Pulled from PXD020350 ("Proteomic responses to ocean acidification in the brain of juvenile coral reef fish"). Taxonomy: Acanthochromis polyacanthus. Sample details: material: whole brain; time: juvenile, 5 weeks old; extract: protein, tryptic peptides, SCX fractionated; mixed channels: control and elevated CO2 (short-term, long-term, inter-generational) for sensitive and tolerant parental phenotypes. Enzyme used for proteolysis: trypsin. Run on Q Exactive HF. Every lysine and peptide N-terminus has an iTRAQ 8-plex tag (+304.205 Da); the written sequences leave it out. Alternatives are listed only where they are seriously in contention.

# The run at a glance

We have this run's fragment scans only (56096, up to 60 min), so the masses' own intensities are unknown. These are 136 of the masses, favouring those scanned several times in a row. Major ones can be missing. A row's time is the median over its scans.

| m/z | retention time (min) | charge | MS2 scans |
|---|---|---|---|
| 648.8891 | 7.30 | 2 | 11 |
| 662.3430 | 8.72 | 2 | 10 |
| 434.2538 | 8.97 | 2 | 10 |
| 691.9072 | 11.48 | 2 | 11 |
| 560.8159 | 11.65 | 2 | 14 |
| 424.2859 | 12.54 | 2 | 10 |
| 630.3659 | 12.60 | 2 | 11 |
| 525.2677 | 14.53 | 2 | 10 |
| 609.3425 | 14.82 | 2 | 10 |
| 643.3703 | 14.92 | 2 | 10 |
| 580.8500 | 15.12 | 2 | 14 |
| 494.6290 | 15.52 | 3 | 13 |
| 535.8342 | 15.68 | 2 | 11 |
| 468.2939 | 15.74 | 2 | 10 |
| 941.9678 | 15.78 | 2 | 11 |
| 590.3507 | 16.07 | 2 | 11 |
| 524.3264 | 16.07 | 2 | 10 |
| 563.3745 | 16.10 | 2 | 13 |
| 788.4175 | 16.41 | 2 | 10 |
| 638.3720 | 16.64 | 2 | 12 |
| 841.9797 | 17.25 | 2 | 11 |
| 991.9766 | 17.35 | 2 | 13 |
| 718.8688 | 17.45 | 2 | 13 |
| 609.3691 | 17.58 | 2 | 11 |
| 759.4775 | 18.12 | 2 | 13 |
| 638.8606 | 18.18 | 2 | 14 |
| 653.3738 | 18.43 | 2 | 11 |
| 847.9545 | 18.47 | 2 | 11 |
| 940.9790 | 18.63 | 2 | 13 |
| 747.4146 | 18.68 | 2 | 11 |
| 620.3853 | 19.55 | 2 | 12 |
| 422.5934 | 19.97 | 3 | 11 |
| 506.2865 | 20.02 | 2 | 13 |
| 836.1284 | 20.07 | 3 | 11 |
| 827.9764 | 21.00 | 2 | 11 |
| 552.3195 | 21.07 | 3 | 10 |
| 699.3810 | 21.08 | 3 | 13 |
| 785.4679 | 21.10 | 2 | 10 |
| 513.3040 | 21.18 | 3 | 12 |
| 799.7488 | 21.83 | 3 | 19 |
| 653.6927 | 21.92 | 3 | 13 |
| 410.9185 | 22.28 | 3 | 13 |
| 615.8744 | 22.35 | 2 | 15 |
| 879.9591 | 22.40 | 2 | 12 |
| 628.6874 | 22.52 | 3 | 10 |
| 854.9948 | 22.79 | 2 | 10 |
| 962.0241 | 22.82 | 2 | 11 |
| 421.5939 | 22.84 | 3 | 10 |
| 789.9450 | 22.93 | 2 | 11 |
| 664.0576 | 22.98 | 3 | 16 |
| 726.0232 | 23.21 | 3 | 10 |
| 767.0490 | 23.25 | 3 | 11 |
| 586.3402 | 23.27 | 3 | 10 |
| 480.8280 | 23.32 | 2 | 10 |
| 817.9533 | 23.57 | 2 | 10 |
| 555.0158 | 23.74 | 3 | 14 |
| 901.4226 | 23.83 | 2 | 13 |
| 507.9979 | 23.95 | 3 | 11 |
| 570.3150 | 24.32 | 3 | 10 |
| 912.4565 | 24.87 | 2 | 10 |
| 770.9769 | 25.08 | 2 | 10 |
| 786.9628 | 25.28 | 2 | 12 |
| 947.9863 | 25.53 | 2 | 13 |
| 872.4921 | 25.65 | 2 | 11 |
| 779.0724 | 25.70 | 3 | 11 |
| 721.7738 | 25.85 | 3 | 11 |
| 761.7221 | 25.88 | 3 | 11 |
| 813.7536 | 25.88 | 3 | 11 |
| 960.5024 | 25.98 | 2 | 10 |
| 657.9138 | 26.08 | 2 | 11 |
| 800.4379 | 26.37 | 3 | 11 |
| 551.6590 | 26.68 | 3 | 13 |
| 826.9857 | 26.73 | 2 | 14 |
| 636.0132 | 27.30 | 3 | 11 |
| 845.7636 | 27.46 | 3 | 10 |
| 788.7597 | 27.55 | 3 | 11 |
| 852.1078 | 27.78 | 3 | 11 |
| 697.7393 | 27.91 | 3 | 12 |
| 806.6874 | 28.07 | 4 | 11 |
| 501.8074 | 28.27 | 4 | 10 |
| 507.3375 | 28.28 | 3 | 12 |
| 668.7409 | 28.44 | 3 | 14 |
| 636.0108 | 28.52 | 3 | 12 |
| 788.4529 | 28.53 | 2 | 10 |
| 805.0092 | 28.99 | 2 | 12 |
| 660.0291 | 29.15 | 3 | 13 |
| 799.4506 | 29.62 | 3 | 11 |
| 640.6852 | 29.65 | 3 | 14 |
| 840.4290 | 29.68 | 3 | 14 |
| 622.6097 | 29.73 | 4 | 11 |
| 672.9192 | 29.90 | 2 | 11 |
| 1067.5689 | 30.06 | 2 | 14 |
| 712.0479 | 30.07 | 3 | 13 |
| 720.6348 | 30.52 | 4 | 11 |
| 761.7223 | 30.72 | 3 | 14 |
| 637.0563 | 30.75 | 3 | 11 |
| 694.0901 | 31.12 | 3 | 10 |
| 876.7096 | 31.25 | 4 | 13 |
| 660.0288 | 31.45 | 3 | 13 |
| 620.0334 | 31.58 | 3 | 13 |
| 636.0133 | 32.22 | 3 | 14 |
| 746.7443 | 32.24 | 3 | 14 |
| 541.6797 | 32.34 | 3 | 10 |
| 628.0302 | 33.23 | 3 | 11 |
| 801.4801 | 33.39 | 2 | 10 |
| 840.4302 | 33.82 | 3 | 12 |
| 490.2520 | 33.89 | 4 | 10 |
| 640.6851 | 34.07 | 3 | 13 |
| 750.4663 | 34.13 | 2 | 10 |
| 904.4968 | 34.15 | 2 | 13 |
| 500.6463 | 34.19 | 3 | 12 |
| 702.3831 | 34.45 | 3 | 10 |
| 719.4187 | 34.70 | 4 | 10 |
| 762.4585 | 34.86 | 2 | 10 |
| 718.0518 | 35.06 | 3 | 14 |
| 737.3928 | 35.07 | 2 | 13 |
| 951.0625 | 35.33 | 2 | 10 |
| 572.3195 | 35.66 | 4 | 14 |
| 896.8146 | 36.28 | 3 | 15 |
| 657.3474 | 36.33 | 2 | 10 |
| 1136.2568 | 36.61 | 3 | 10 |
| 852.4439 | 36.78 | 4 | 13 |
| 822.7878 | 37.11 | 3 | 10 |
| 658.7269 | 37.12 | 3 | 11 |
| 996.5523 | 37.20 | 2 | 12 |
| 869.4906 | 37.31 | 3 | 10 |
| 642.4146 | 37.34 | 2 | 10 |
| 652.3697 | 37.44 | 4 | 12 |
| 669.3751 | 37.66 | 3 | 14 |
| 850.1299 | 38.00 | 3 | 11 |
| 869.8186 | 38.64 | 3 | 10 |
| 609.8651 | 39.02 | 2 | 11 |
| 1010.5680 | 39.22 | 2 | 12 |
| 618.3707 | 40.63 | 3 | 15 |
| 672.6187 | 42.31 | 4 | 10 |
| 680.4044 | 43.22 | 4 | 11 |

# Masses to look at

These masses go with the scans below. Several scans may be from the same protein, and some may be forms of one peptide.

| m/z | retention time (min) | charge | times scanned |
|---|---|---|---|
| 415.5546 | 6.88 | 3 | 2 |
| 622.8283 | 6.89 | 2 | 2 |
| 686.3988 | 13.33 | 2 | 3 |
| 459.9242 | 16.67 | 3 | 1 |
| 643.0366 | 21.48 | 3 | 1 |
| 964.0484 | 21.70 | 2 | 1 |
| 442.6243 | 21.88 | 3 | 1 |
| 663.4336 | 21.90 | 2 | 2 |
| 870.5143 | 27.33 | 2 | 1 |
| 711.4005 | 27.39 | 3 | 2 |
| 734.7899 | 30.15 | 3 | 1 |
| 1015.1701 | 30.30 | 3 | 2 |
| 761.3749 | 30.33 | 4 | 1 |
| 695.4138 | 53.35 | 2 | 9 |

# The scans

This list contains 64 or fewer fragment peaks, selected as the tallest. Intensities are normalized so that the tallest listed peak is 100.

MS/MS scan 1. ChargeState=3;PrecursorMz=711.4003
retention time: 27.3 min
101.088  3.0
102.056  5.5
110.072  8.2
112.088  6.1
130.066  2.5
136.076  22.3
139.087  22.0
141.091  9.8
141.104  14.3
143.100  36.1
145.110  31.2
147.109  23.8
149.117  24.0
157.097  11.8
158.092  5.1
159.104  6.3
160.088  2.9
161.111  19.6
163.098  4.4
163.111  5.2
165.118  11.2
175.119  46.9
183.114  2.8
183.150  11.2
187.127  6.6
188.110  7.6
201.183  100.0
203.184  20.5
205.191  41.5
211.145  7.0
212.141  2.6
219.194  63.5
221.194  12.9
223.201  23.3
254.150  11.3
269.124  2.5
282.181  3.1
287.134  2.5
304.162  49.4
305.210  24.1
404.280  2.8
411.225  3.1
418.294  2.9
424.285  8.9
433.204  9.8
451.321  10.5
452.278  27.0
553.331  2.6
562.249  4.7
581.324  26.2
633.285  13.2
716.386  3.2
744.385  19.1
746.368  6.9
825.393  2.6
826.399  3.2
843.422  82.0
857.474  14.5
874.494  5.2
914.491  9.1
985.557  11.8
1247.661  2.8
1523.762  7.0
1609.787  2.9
Peptide: FEYLKPIAEEER (0.99)
From: ATP synthase F(0) complex subunit e, mitochondrial (A0A3Q1EFL0)
Identified fragments:
mz,ion
102.056,imm(E)
112.088,imm(R-NH3)
136.076,imm(Y)
158.092,y_1-NH3
175.119,y_1
282.181,internal PIA
287.134,y_2-NH3
304.162,y_2
305.210,whole tag
411.225,internal PIAE
424.285,a_1
433.204,y_3
452.278,b_1
553.331,a_2
562.249,y_4
581.324,b_2
633.285,y_5
716.386,a_3
744.385,b_3
746.368,y_6
826.399,y_7-NH3
843.422,y_7
857.474,b_4

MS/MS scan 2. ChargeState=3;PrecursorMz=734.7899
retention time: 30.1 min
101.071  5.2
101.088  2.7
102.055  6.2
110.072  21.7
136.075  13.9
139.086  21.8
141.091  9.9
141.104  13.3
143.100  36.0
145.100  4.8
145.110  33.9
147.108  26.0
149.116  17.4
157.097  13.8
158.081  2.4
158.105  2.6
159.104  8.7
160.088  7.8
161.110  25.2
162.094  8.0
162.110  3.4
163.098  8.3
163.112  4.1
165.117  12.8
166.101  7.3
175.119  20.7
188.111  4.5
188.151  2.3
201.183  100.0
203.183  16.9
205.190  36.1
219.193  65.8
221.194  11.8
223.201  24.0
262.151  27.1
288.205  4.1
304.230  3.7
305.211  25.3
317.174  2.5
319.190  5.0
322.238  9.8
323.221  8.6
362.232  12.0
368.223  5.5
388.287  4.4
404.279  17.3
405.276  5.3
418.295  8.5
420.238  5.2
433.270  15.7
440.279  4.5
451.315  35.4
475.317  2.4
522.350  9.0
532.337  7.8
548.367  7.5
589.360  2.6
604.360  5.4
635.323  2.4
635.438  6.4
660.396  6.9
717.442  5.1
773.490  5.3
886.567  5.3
Peptide: no confident match

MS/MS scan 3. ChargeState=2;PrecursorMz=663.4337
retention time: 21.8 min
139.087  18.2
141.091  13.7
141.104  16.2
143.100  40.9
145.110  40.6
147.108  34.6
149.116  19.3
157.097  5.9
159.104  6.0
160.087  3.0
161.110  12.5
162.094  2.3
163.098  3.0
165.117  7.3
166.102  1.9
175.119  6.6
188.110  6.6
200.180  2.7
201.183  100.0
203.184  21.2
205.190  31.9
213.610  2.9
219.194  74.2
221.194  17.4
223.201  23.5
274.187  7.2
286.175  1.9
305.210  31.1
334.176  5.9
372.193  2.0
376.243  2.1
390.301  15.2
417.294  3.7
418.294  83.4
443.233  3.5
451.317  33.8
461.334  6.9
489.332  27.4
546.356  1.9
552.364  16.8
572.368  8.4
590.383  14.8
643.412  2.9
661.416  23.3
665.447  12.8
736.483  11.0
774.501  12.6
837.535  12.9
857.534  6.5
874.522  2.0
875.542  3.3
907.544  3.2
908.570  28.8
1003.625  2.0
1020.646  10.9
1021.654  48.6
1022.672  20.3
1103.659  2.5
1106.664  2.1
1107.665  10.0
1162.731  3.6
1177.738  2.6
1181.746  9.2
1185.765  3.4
Peptide: LATALTK (0.99)
From: Tropomyosin alpha-1 chain-like (A0A3Q1G3G5)
Identified fragments:
mz,ion
286.175,internal TAL
305.210,whole tag
390.301,a_1
418.294,b_1
451.317,y_1
461.334,a_2
489.332,b_2
552.364,y_2
572.368,b_3-H2O
590.383,b_3
643.412,b_4-H2O
661.416,b_4
665.447,y_3
736.483,y_4
774.501,b_5
837.535,y_5
857.534,b_6-H2O
875.542,b_6
908.570,y_6

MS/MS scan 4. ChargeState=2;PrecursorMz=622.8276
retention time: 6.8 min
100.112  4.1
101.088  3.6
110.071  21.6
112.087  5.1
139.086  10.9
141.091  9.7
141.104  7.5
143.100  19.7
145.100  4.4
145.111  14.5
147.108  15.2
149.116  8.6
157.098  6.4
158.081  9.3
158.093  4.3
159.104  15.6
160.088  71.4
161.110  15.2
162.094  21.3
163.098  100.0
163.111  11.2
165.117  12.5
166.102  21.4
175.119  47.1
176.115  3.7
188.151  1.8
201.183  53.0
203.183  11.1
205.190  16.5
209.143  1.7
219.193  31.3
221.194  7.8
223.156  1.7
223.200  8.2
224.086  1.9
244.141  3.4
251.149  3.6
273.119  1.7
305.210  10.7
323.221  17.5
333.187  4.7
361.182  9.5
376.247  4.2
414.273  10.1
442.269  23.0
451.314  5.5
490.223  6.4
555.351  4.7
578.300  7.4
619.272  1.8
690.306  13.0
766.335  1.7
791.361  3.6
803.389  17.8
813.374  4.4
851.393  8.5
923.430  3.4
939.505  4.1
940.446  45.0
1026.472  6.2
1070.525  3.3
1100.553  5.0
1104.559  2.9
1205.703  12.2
Peptide: HIAEEADR (0.99)
From: Tropomyosin alpha-1 chain-like (A0A3Q1G3G5)
Identified fragments:
mz,ion
110.071,imm(H)
112.087,imm(R-NH3)
158.093,y_1-NH3
175.119,y_1
273.119,y_2-NH3
305.210,whole tag
361.182,y_3
414.273,a_1
442.269,b_1
490.223,y_4
555.351,b_2
619.272,y_5
690.306,y_6
803.389,y_7
1070.525,b_7

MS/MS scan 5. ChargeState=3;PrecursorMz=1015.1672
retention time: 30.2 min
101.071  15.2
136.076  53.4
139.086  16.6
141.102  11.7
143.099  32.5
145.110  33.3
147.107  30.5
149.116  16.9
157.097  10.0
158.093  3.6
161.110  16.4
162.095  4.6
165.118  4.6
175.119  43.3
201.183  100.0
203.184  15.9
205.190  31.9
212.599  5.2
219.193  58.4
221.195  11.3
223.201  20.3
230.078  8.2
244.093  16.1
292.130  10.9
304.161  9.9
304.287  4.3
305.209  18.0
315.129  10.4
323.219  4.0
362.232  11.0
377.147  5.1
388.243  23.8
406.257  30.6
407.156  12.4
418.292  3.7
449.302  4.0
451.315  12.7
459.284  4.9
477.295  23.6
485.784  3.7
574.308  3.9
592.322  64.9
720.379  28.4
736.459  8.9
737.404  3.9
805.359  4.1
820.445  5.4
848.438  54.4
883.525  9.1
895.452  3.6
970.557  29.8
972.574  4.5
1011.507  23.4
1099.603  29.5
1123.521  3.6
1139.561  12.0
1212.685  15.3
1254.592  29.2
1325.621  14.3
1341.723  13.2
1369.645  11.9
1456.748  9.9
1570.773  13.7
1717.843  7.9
Peptide: TADQQYQDAFNDELESFKER as its M+1 isotope (0.98)
From: Hsp90 co-chaperone Cdc37 (A0A3Q1FEB0)
Identified fragments:
mz,ion
101.071,imm(Q)
136.076,imm(Y)
158.093,y_1-NH3
175.119,y_1
230.078,internal ND
244.093,internal DQ
292.130,internal QY
304.161,y_2
305.209,whole tag
315.129,internal ADQ
406.257,b_1
407.156,internal YQD
449.302,a_2
459.284,b_2-H2O
477.295,b_2
485.784,y_5^2
574.308,b_3-H2O
592.322,b_3
720.379,b_4
736.459,y_3
820.445,a_5
848.438,b_5
883.525,y_4
970.557,y_5
1011.507,b_6
1099.603,y_6
1139.561,b_7
1212.685,y_7
1254.592,b_8
1325.621,b_9
1341.723,y_8
1456.748,y_9
1570.773,y_10
1717.843,y_11

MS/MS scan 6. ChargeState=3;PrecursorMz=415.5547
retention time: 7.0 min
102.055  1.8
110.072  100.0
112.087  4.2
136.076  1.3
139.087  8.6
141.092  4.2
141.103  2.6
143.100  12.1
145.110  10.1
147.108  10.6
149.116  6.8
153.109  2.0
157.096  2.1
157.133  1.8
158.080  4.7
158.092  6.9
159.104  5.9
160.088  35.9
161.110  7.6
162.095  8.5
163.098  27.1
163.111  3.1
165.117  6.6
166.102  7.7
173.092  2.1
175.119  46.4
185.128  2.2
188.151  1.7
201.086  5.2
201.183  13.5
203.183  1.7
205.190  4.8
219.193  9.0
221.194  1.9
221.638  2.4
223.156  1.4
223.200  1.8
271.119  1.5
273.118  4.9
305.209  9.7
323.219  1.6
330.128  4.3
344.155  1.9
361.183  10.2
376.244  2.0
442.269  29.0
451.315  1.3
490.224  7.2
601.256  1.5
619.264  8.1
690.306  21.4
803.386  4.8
The same neutral mass as scan 4, in a different charge state and at about the same time. The peaks in common include scan 4's b_1, y_1, y_3, y_4, y_5, y_6 and y_7.
Peptide: HIAEEADR (0.99)
From: Tropomyosin alpha-1 chain-like (A0A3Q1G3G5)
Identified fragments:
mz,ion
102.055,imm(E)
110.072,imm(H)
112.087,imm(R-NH3)
157.133,internal IA-CO
158.092,y_1-NH3
173.092,internal AE-CO
175.119,y_1
185.128,internal IA
201.086,internal AE
221.638,b_1^2
273.118,y_2-NH3
305.209,whole tag
330.128,internal AEE
344.155,y_3-NH3
361.183,y_3
442.269,b_1
490.224,y_4
601.256,y_5-H2O
619.264,y_5
690.306,y_6
803.386,y_7

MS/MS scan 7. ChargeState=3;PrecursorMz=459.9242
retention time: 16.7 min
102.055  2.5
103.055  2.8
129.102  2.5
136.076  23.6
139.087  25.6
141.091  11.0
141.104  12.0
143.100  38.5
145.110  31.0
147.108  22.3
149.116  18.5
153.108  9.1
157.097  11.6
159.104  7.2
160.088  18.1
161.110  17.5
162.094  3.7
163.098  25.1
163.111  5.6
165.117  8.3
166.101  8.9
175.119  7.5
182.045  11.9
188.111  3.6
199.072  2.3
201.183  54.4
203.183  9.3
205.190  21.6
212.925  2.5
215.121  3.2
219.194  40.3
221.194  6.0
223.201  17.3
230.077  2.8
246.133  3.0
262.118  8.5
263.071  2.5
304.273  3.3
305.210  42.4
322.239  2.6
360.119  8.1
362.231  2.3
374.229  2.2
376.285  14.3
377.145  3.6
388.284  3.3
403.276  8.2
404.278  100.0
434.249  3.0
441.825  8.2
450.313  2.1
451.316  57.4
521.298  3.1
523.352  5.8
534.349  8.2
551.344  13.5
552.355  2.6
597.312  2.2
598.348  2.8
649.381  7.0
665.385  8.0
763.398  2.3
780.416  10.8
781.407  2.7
Peptide: unassigned

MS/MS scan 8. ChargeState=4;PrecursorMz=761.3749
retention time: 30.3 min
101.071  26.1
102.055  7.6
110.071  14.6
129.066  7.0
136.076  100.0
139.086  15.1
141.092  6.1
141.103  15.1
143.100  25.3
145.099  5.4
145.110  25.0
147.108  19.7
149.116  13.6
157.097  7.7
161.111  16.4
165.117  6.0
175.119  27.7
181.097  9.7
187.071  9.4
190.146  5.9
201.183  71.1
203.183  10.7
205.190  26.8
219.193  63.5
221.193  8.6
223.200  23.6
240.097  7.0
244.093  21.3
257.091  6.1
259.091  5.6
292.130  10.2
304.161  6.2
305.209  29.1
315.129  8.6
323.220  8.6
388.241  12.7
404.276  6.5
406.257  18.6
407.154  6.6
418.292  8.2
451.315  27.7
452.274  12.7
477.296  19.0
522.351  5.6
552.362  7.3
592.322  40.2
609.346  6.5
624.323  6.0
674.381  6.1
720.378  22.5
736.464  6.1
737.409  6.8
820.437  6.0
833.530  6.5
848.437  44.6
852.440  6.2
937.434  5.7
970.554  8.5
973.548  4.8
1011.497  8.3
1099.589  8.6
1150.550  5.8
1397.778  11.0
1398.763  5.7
Peptide: TADQQYQDAFNDELESFKER (0.99)
From: Hsp90 co-chaperone Cdc37 (A0A3Q1FEB0)
Identified fragments:
mz,ion
101.071,imm(Q)
102.055,imm(E)
136.076,imm(Y)
175.119,y_1
304.161,y_2
305.209,whole tag
315.129,internal ADQ
406.257,b_1
407.154,internal YQD
477.296,b_2
592.322,b_3
720.378,b_4
736.464,y_3
820.437,a_5
848.437,b_5
970.554,y_5
1011.497,b_6
1099.589,y_6

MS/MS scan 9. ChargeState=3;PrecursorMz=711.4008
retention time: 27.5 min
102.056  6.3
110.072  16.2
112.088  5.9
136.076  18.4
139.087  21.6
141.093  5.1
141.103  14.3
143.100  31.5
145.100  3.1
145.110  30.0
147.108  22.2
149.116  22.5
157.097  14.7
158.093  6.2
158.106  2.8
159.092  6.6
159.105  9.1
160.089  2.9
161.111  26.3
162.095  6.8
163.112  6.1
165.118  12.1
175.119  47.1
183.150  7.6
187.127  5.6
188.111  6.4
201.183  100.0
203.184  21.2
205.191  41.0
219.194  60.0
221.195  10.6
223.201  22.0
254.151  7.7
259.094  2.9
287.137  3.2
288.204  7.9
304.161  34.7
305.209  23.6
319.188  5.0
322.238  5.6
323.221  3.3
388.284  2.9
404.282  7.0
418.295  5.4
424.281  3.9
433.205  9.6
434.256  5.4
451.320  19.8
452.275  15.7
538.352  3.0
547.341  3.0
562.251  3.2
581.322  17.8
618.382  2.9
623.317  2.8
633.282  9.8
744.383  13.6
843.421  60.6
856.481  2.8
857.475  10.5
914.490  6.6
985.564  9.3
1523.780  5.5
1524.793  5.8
Same precursor as scan 1 and at about the same time. Recurring here: scan 1's b_3, b_4, y_1, y_2, y_3, y_4, y_5 and y_7.
Peptide: FEYLKPIAEEER (0.99)
From: ATP synthase F(0) complex subunit e, mitochondrial (A0A3Q1EFL0)
Identified fragments:
mz,ion
102.056,imm(E)
112.088,imm(R-NH3)
136.076,imm(Y)
158.093,y_1-NH3
175.119,y_1
287.137,y_2-NH3
304.161,y_2
424.281,a_1
433.205,y_3
452.275,b_1
562.251,y_4
581.322,b_2
633.282,y_5
744.383,b_3
843.421,y_7
857.475,b_4

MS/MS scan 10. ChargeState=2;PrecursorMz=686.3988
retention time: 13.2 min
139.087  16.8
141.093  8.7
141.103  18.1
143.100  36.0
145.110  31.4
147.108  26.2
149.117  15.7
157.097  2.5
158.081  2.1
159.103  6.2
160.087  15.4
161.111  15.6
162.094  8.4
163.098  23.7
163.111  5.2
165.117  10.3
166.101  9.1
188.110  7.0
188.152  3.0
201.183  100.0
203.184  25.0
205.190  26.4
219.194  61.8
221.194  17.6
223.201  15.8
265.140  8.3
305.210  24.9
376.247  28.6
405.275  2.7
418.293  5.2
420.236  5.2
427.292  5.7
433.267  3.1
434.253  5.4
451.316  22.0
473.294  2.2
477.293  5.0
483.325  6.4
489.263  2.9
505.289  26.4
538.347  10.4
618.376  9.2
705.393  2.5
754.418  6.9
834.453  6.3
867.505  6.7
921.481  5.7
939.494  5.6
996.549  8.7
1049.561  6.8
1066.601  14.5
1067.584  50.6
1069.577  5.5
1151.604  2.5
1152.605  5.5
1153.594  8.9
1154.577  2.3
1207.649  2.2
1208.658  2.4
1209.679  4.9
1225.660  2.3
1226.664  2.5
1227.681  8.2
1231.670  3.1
Peptide: AELSESK (0.99)
From: Tropomyosin alpha-1 chain-like (A0A3Q1G3G5)
Identified fragments:
mz,ion
305.210,whole tag
376.247,b_1
434.253,y_5^2
451.316,y_1
477.293,a_2
505.289,b_2
538.347,y_2
618.376,b_3
705.393,b_4
754.418,y_4
834.453,b_5
867.505,y_5
921.481,b_6
996.549,y_6

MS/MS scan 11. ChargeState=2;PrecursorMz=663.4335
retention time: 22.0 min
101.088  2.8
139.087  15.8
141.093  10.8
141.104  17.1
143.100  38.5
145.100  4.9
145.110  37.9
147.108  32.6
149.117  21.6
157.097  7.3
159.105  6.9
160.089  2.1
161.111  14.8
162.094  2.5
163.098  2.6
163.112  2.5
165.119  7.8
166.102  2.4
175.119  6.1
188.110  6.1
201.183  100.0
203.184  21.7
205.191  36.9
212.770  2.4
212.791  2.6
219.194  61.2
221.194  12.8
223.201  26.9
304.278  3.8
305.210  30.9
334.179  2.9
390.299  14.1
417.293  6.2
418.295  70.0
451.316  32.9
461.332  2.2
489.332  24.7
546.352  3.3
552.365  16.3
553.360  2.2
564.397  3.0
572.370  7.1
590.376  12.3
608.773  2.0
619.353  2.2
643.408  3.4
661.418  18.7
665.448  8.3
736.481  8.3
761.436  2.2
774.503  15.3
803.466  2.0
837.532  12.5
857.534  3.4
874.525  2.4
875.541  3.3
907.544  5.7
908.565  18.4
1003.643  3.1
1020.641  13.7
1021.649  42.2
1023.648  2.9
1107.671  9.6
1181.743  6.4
Same precursor as scan 3 and at about the same time. The peaks in common include that scan's b_5, b_6, y_1, y_2, y_3, y_4, y_5 and y_6.
Peptide: LATALTK (0.99)
From: Tropomyosin alpha-1 chain-like (A0A3Q1G3G5)
Identified fragments:
mz,ion
305.210,whole tag
390.299,a_1
418.295,b_1
451.316,y_1
461.332,a_2
489.332,b_2
552.365,y_2
572.370,b_3-H2O
590.376,b_3
643.408,b_4-H2O
661.418,b_4
665.448,y_3
736.481,y_4
774.503,b_5
837.532,y_5
857.534,b_6-H2O
875.541,b_6
908.565,y_6

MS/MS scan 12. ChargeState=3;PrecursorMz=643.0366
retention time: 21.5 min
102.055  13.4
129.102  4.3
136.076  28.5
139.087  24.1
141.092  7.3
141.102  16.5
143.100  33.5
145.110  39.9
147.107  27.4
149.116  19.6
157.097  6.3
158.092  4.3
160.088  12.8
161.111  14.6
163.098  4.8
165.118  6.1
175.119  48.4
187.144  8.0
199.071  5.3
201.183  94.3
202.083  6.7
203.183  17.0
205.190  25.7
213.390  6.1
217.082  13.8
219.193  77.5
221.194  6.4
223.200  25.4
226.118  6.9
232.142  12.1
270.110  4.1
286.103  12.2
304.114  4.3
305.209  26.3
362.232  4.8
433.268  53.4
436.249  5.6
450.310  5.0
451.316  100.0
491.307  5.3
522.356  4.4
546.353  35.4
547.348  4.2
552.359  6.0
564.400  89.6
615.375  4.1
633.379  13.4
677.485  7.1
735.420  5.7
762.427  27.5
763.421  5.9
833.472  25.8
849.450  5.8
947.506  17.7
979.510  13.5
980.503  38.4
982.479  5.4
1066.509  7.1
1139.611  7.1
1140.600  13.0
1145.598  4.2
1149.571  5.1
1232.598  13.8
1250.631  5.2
Peptide: QLSEANSDTILK (0.99)
From: ATP synthase F(0) complex subunit e, mitochondrial (A0A3Q1EFL0)
Identified fragments:
mz,ion
102.055,imm(E)
286.103,internal SDT-H2O
304.114,internal SDT
305.209,whole tag
433.268,b_1
451.316,y_1
546.353,b_2
564.400,y_2
615.375,b_3-H2O
633.379,b_3
677.485,y_3
762.427,b_4
833.472,b_5
947.506,b_6
1149.571,b_8
1232.598,b_9-H2O

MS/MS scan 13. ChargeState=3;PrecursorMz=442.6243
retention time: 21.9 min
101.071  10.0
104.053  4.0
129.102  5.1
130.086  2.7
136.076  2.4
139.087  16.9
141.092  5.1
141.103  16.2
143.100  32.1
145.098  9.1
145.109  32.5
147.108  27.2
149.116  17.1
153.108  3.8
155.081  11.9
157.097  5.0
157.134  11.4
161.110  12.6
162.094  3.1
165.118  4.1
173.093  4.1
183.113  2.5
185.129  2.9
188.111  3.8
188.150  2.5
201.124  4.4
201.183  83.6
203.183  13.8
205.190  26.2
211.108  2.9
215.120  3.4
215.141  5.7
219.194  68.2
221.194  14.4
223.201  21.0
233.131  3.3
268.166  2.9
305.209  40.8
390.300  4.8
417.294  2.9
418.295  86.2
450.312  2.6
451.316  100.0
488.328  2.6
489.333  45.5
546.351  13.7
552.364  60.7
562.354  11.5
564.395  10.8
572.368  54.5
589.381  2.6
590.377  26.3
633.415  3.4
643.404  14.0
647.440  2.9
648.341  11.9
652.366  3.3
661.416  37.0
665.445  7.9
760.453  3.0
Same neutral mass as scan 11, at another charge and at about the same time. Recurring here: scan 11's b_1, b_2, b_3, b_4, y_1, y_2 and y_3.
Peptide: LATALTK (0.99)
From: Tropomyosin alpha-1 chain-like (A0A3Q1G3G5)
Identified fragments:
mz,ion
145.098,internal AT-CO
155.081,internal AT-H2O
157.134,internal AL-CO
173.093,internal AT
185.129,internal AL
305.209,whole tag
390.300,a_1
418.295,b_1
451.316,y_1
489.333,b_2
552.364,y_2
572.368,b_3-H2O
590.377,b_3
643.404,b_4-H2O
647.440,y_3-H2O
661.416,b_4
665.445,y_3

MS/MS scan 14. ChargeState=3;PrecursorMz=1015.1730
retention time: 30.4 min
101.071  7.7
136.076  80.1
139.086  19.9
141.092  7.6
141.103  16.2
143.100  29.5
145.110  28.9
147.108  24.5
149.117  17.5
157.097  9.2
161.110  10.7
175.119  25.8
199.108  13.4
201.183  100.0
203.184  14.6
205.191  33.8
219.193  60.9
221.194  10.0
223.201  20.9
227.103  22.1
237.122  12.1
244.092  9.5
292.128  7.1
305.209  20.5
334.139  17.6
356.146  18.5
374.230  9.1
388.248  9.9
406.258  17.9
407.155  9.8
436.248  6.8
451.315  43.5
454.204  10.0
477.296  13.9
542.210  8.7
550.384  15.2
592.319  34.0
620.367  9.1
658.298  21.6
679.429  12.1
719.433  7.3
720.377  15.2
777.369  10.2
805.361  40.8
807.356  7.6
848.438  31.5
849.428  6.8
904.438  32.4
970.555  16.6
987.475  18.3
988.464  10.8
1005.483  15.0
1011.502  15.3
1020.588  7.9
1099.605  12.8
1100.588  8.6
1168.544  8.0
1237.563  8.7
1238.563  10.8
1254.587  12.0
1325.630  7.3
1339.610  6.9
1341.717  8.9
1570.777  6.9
Peptide: TADQQYQDAFNDELESFKER as its M+1 isotope (0.98)
From: Hsp90 co-chaperone Cdc37 (A0A3Q1FEB0)
Identified fragments:
mz,ion
101.071,imm(Q)
136.076,imm(Y)
175.119,y_1
305.209,whole tag
334.139,internal DAF
406.258,b_1
407.155,internal YQD
477.296,b_2
592.319,b_3
719.433,y_3-NH3
720.377,b_4
848.438,b_5
970.555,y_5
1011.502,b_6
1099.605,y_6
1237.563,b_8-NH3
1238.563,b_8-NH3 iso1
1254.587,b_8
1325.630,b_9
1341.717,y_8
1570.777,y_10

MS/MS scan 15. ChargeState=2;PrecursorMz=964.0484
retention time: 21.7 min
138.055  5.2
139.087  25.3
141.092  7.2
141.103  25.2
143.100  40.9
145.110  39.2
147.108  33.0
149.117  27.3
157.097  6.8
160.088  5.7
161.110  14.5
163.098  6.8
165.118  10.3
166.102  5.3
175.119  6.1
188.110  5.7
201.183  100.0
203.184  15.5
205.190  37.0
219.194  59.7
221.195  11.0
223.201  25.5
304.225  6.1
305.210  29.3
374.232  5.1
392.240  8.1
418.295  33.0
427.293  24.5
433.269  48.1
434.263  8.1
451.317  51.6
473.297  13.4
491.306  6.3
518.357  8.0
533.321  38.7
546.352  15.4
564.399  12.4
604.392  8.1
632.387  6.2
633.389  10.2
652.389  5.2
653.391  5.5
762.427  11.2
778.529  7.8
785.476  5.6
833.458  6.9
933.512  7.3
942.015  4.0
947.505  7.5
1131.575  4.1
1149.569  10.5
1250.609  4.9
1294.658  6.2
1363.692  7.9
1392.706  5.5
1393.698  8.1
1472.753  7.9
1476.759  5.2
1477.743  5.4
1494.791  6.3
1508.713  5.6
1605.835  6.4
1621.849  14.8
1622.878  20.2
The same neutral mass as scan 12, at another charge and at about the same time. Shared peaks include scan 12's b_2, b_3, b_4, b_5, b_6, b_8, y_1 and y_2.
Peptide: QLSEANSDTILK (0.99)
From: ATP synthase F(0) complex subunit e, mitochondrial (A0A3Q1EFL0)
Identified fragments:
mz,ion
305.210,whole tag
433.269,b_1
451.317,y_1
518.357,a_2
546.352,b_2
564.399,y_2
633.389,b_3
762.427,b_4
778.529,y_4
833.458,b_5
947.505,b_6
1149.569,b_8
1250.609,b_9
1363.692,b_10

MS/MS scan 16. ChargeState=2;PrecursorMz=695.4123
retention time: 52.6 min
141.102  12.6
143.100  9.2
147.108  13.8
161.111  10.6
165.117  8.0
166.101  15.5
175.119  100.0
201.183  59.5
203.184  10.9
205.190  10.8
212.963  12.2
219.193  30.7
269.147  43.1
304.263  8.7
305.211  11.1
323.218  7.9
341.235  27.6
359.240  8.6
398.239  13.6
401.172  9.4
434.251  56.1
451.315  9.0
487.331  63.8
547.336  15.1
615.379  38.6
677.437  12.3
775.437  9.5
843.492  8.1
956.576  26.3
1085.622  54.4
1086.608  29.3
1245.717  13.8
Peptide: no peptide assigned

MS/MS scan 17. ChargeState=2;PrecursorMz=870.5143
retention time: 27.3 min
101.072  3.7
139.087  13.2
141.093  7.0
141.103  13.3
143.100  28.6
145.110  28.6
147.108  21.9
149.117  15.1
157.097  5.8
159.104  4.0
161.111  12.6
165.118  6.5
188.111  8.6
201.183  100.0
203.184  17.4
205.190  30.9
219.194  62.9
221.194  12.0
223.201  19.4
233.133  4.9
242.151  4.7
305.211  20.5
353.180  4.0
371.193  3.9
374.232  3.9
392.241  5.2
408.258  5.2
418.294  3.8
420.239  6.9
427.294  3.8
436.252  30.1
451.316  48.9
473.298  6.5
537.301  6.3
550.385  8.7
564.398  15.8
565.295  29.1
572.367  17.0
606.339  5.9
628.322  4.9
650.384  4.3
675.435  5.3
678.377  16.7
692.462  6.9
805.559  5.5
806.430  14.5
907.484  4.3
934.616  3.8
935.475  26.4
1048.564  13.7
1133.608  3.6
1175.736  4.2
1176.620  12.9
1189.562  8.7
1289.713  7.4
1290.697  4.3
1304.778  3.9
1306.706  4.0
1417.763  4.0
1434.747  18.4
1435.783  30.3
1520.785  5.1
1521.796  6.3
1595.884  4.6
Peptide: MELQEIQLK (0.99)
From: Tropomyosin alpha-1 chain-like (A0A3Q1G3G5)
Identified fragments:
mz,ion
101.072,imm(Q)
305.211,whole tag
353.180,internal ELQ-H2O
371.193,internal ELQ
408.258,a_1
436.252,b_1
451.316,y_1
537.301,a_2
564.398,y_2
565.295,b_2
650.384,a_3
675.435,y_3-NH3
678.377,b_3
692.462,y_3
805.559,y_4
806.430,b_4
907.484,a_5
935.475,b_5
1048.564,b_6
1175.736,y_7
1176.620,b_7
1289.713,b_8
1304.778,y_8

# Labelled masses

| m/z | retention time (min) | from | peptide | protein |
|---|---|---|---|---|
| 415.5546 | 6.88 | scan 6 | HIAEEADR | Tropomyosin alpha-1 chain-like (A0A3Q1G3G5) |
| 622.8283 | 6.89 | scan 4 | HIAEEADR | Tropomyosin alpha-1 chain-like (A0A3Q1G3G5) |
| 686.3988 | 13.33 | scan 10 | AELSESK | Tropomyosin alpha-1 chain-like (A0A3Q1G3G5) |
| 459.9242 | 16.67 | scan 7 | not assigned | - |
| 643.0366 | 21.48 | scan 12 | QLSEANSDTILK | ATP synthase F(0) complex subunit e, mitochondrial (A0A3Q1EFL0) |
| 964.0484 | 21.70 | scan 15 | QLSEANSDTILK | ATP synthase F(0) complex subunit e, mitochondrial (A0A3Q1EFL0) |
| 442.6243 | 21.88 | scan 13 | LATALTK | Tropomyosin alpha-1 chain-like (A0A3Q1G3G5) |
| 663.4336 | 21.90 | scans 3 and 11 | LATALTK | Tropomyosin alpha-1 chain-like (A0A3Q1G3G5) |
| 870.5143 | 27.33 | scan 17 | MELQEIQLK | Tropomyosin alpha-1 chain-like (A0A3Q1G3G5) |
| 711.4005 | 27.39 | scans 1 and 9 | FEYLKPIAEEER | ATP synthase F(0) complex subunit e, mitochondrial (A0A3Q1EFL0) |
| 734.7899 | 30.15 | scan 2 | not assigned | - |
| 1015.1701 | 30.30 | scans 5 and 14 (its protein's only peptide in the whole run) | TADQQYQDAFNDELESFKER as its M+1 isotope | Hsp90 co-chaperone Cdc37 (A0A3Q1FEB0) (rests on one peptide) |
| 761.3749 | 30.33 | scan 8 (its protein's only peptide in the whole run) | TADQQYQDAFNDELESFKER | Hsp90 co-chaperone Cdc37 (A0A3Q1FEB0) (rests on one peptide) |
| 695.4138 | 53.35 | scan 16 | not assigned | - |

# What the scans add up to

- Scans 1, 9, 12 and 15: 2 peptides of ATP synthase F(0) complex subunit e, mitochondrial (A0A3Q1EFL0). These scans cover residues 50-61 and 80-91 of its 91 residues.
- Scans 3, 4, 6, 10, 11, 13 and 17: 4 peptides of Tropomyosin alpha-1 chain-like (A0A3Q1G3G5). These scans cover residues 178-184, 213-221, 225-232 and 255-261 of its 356 residues.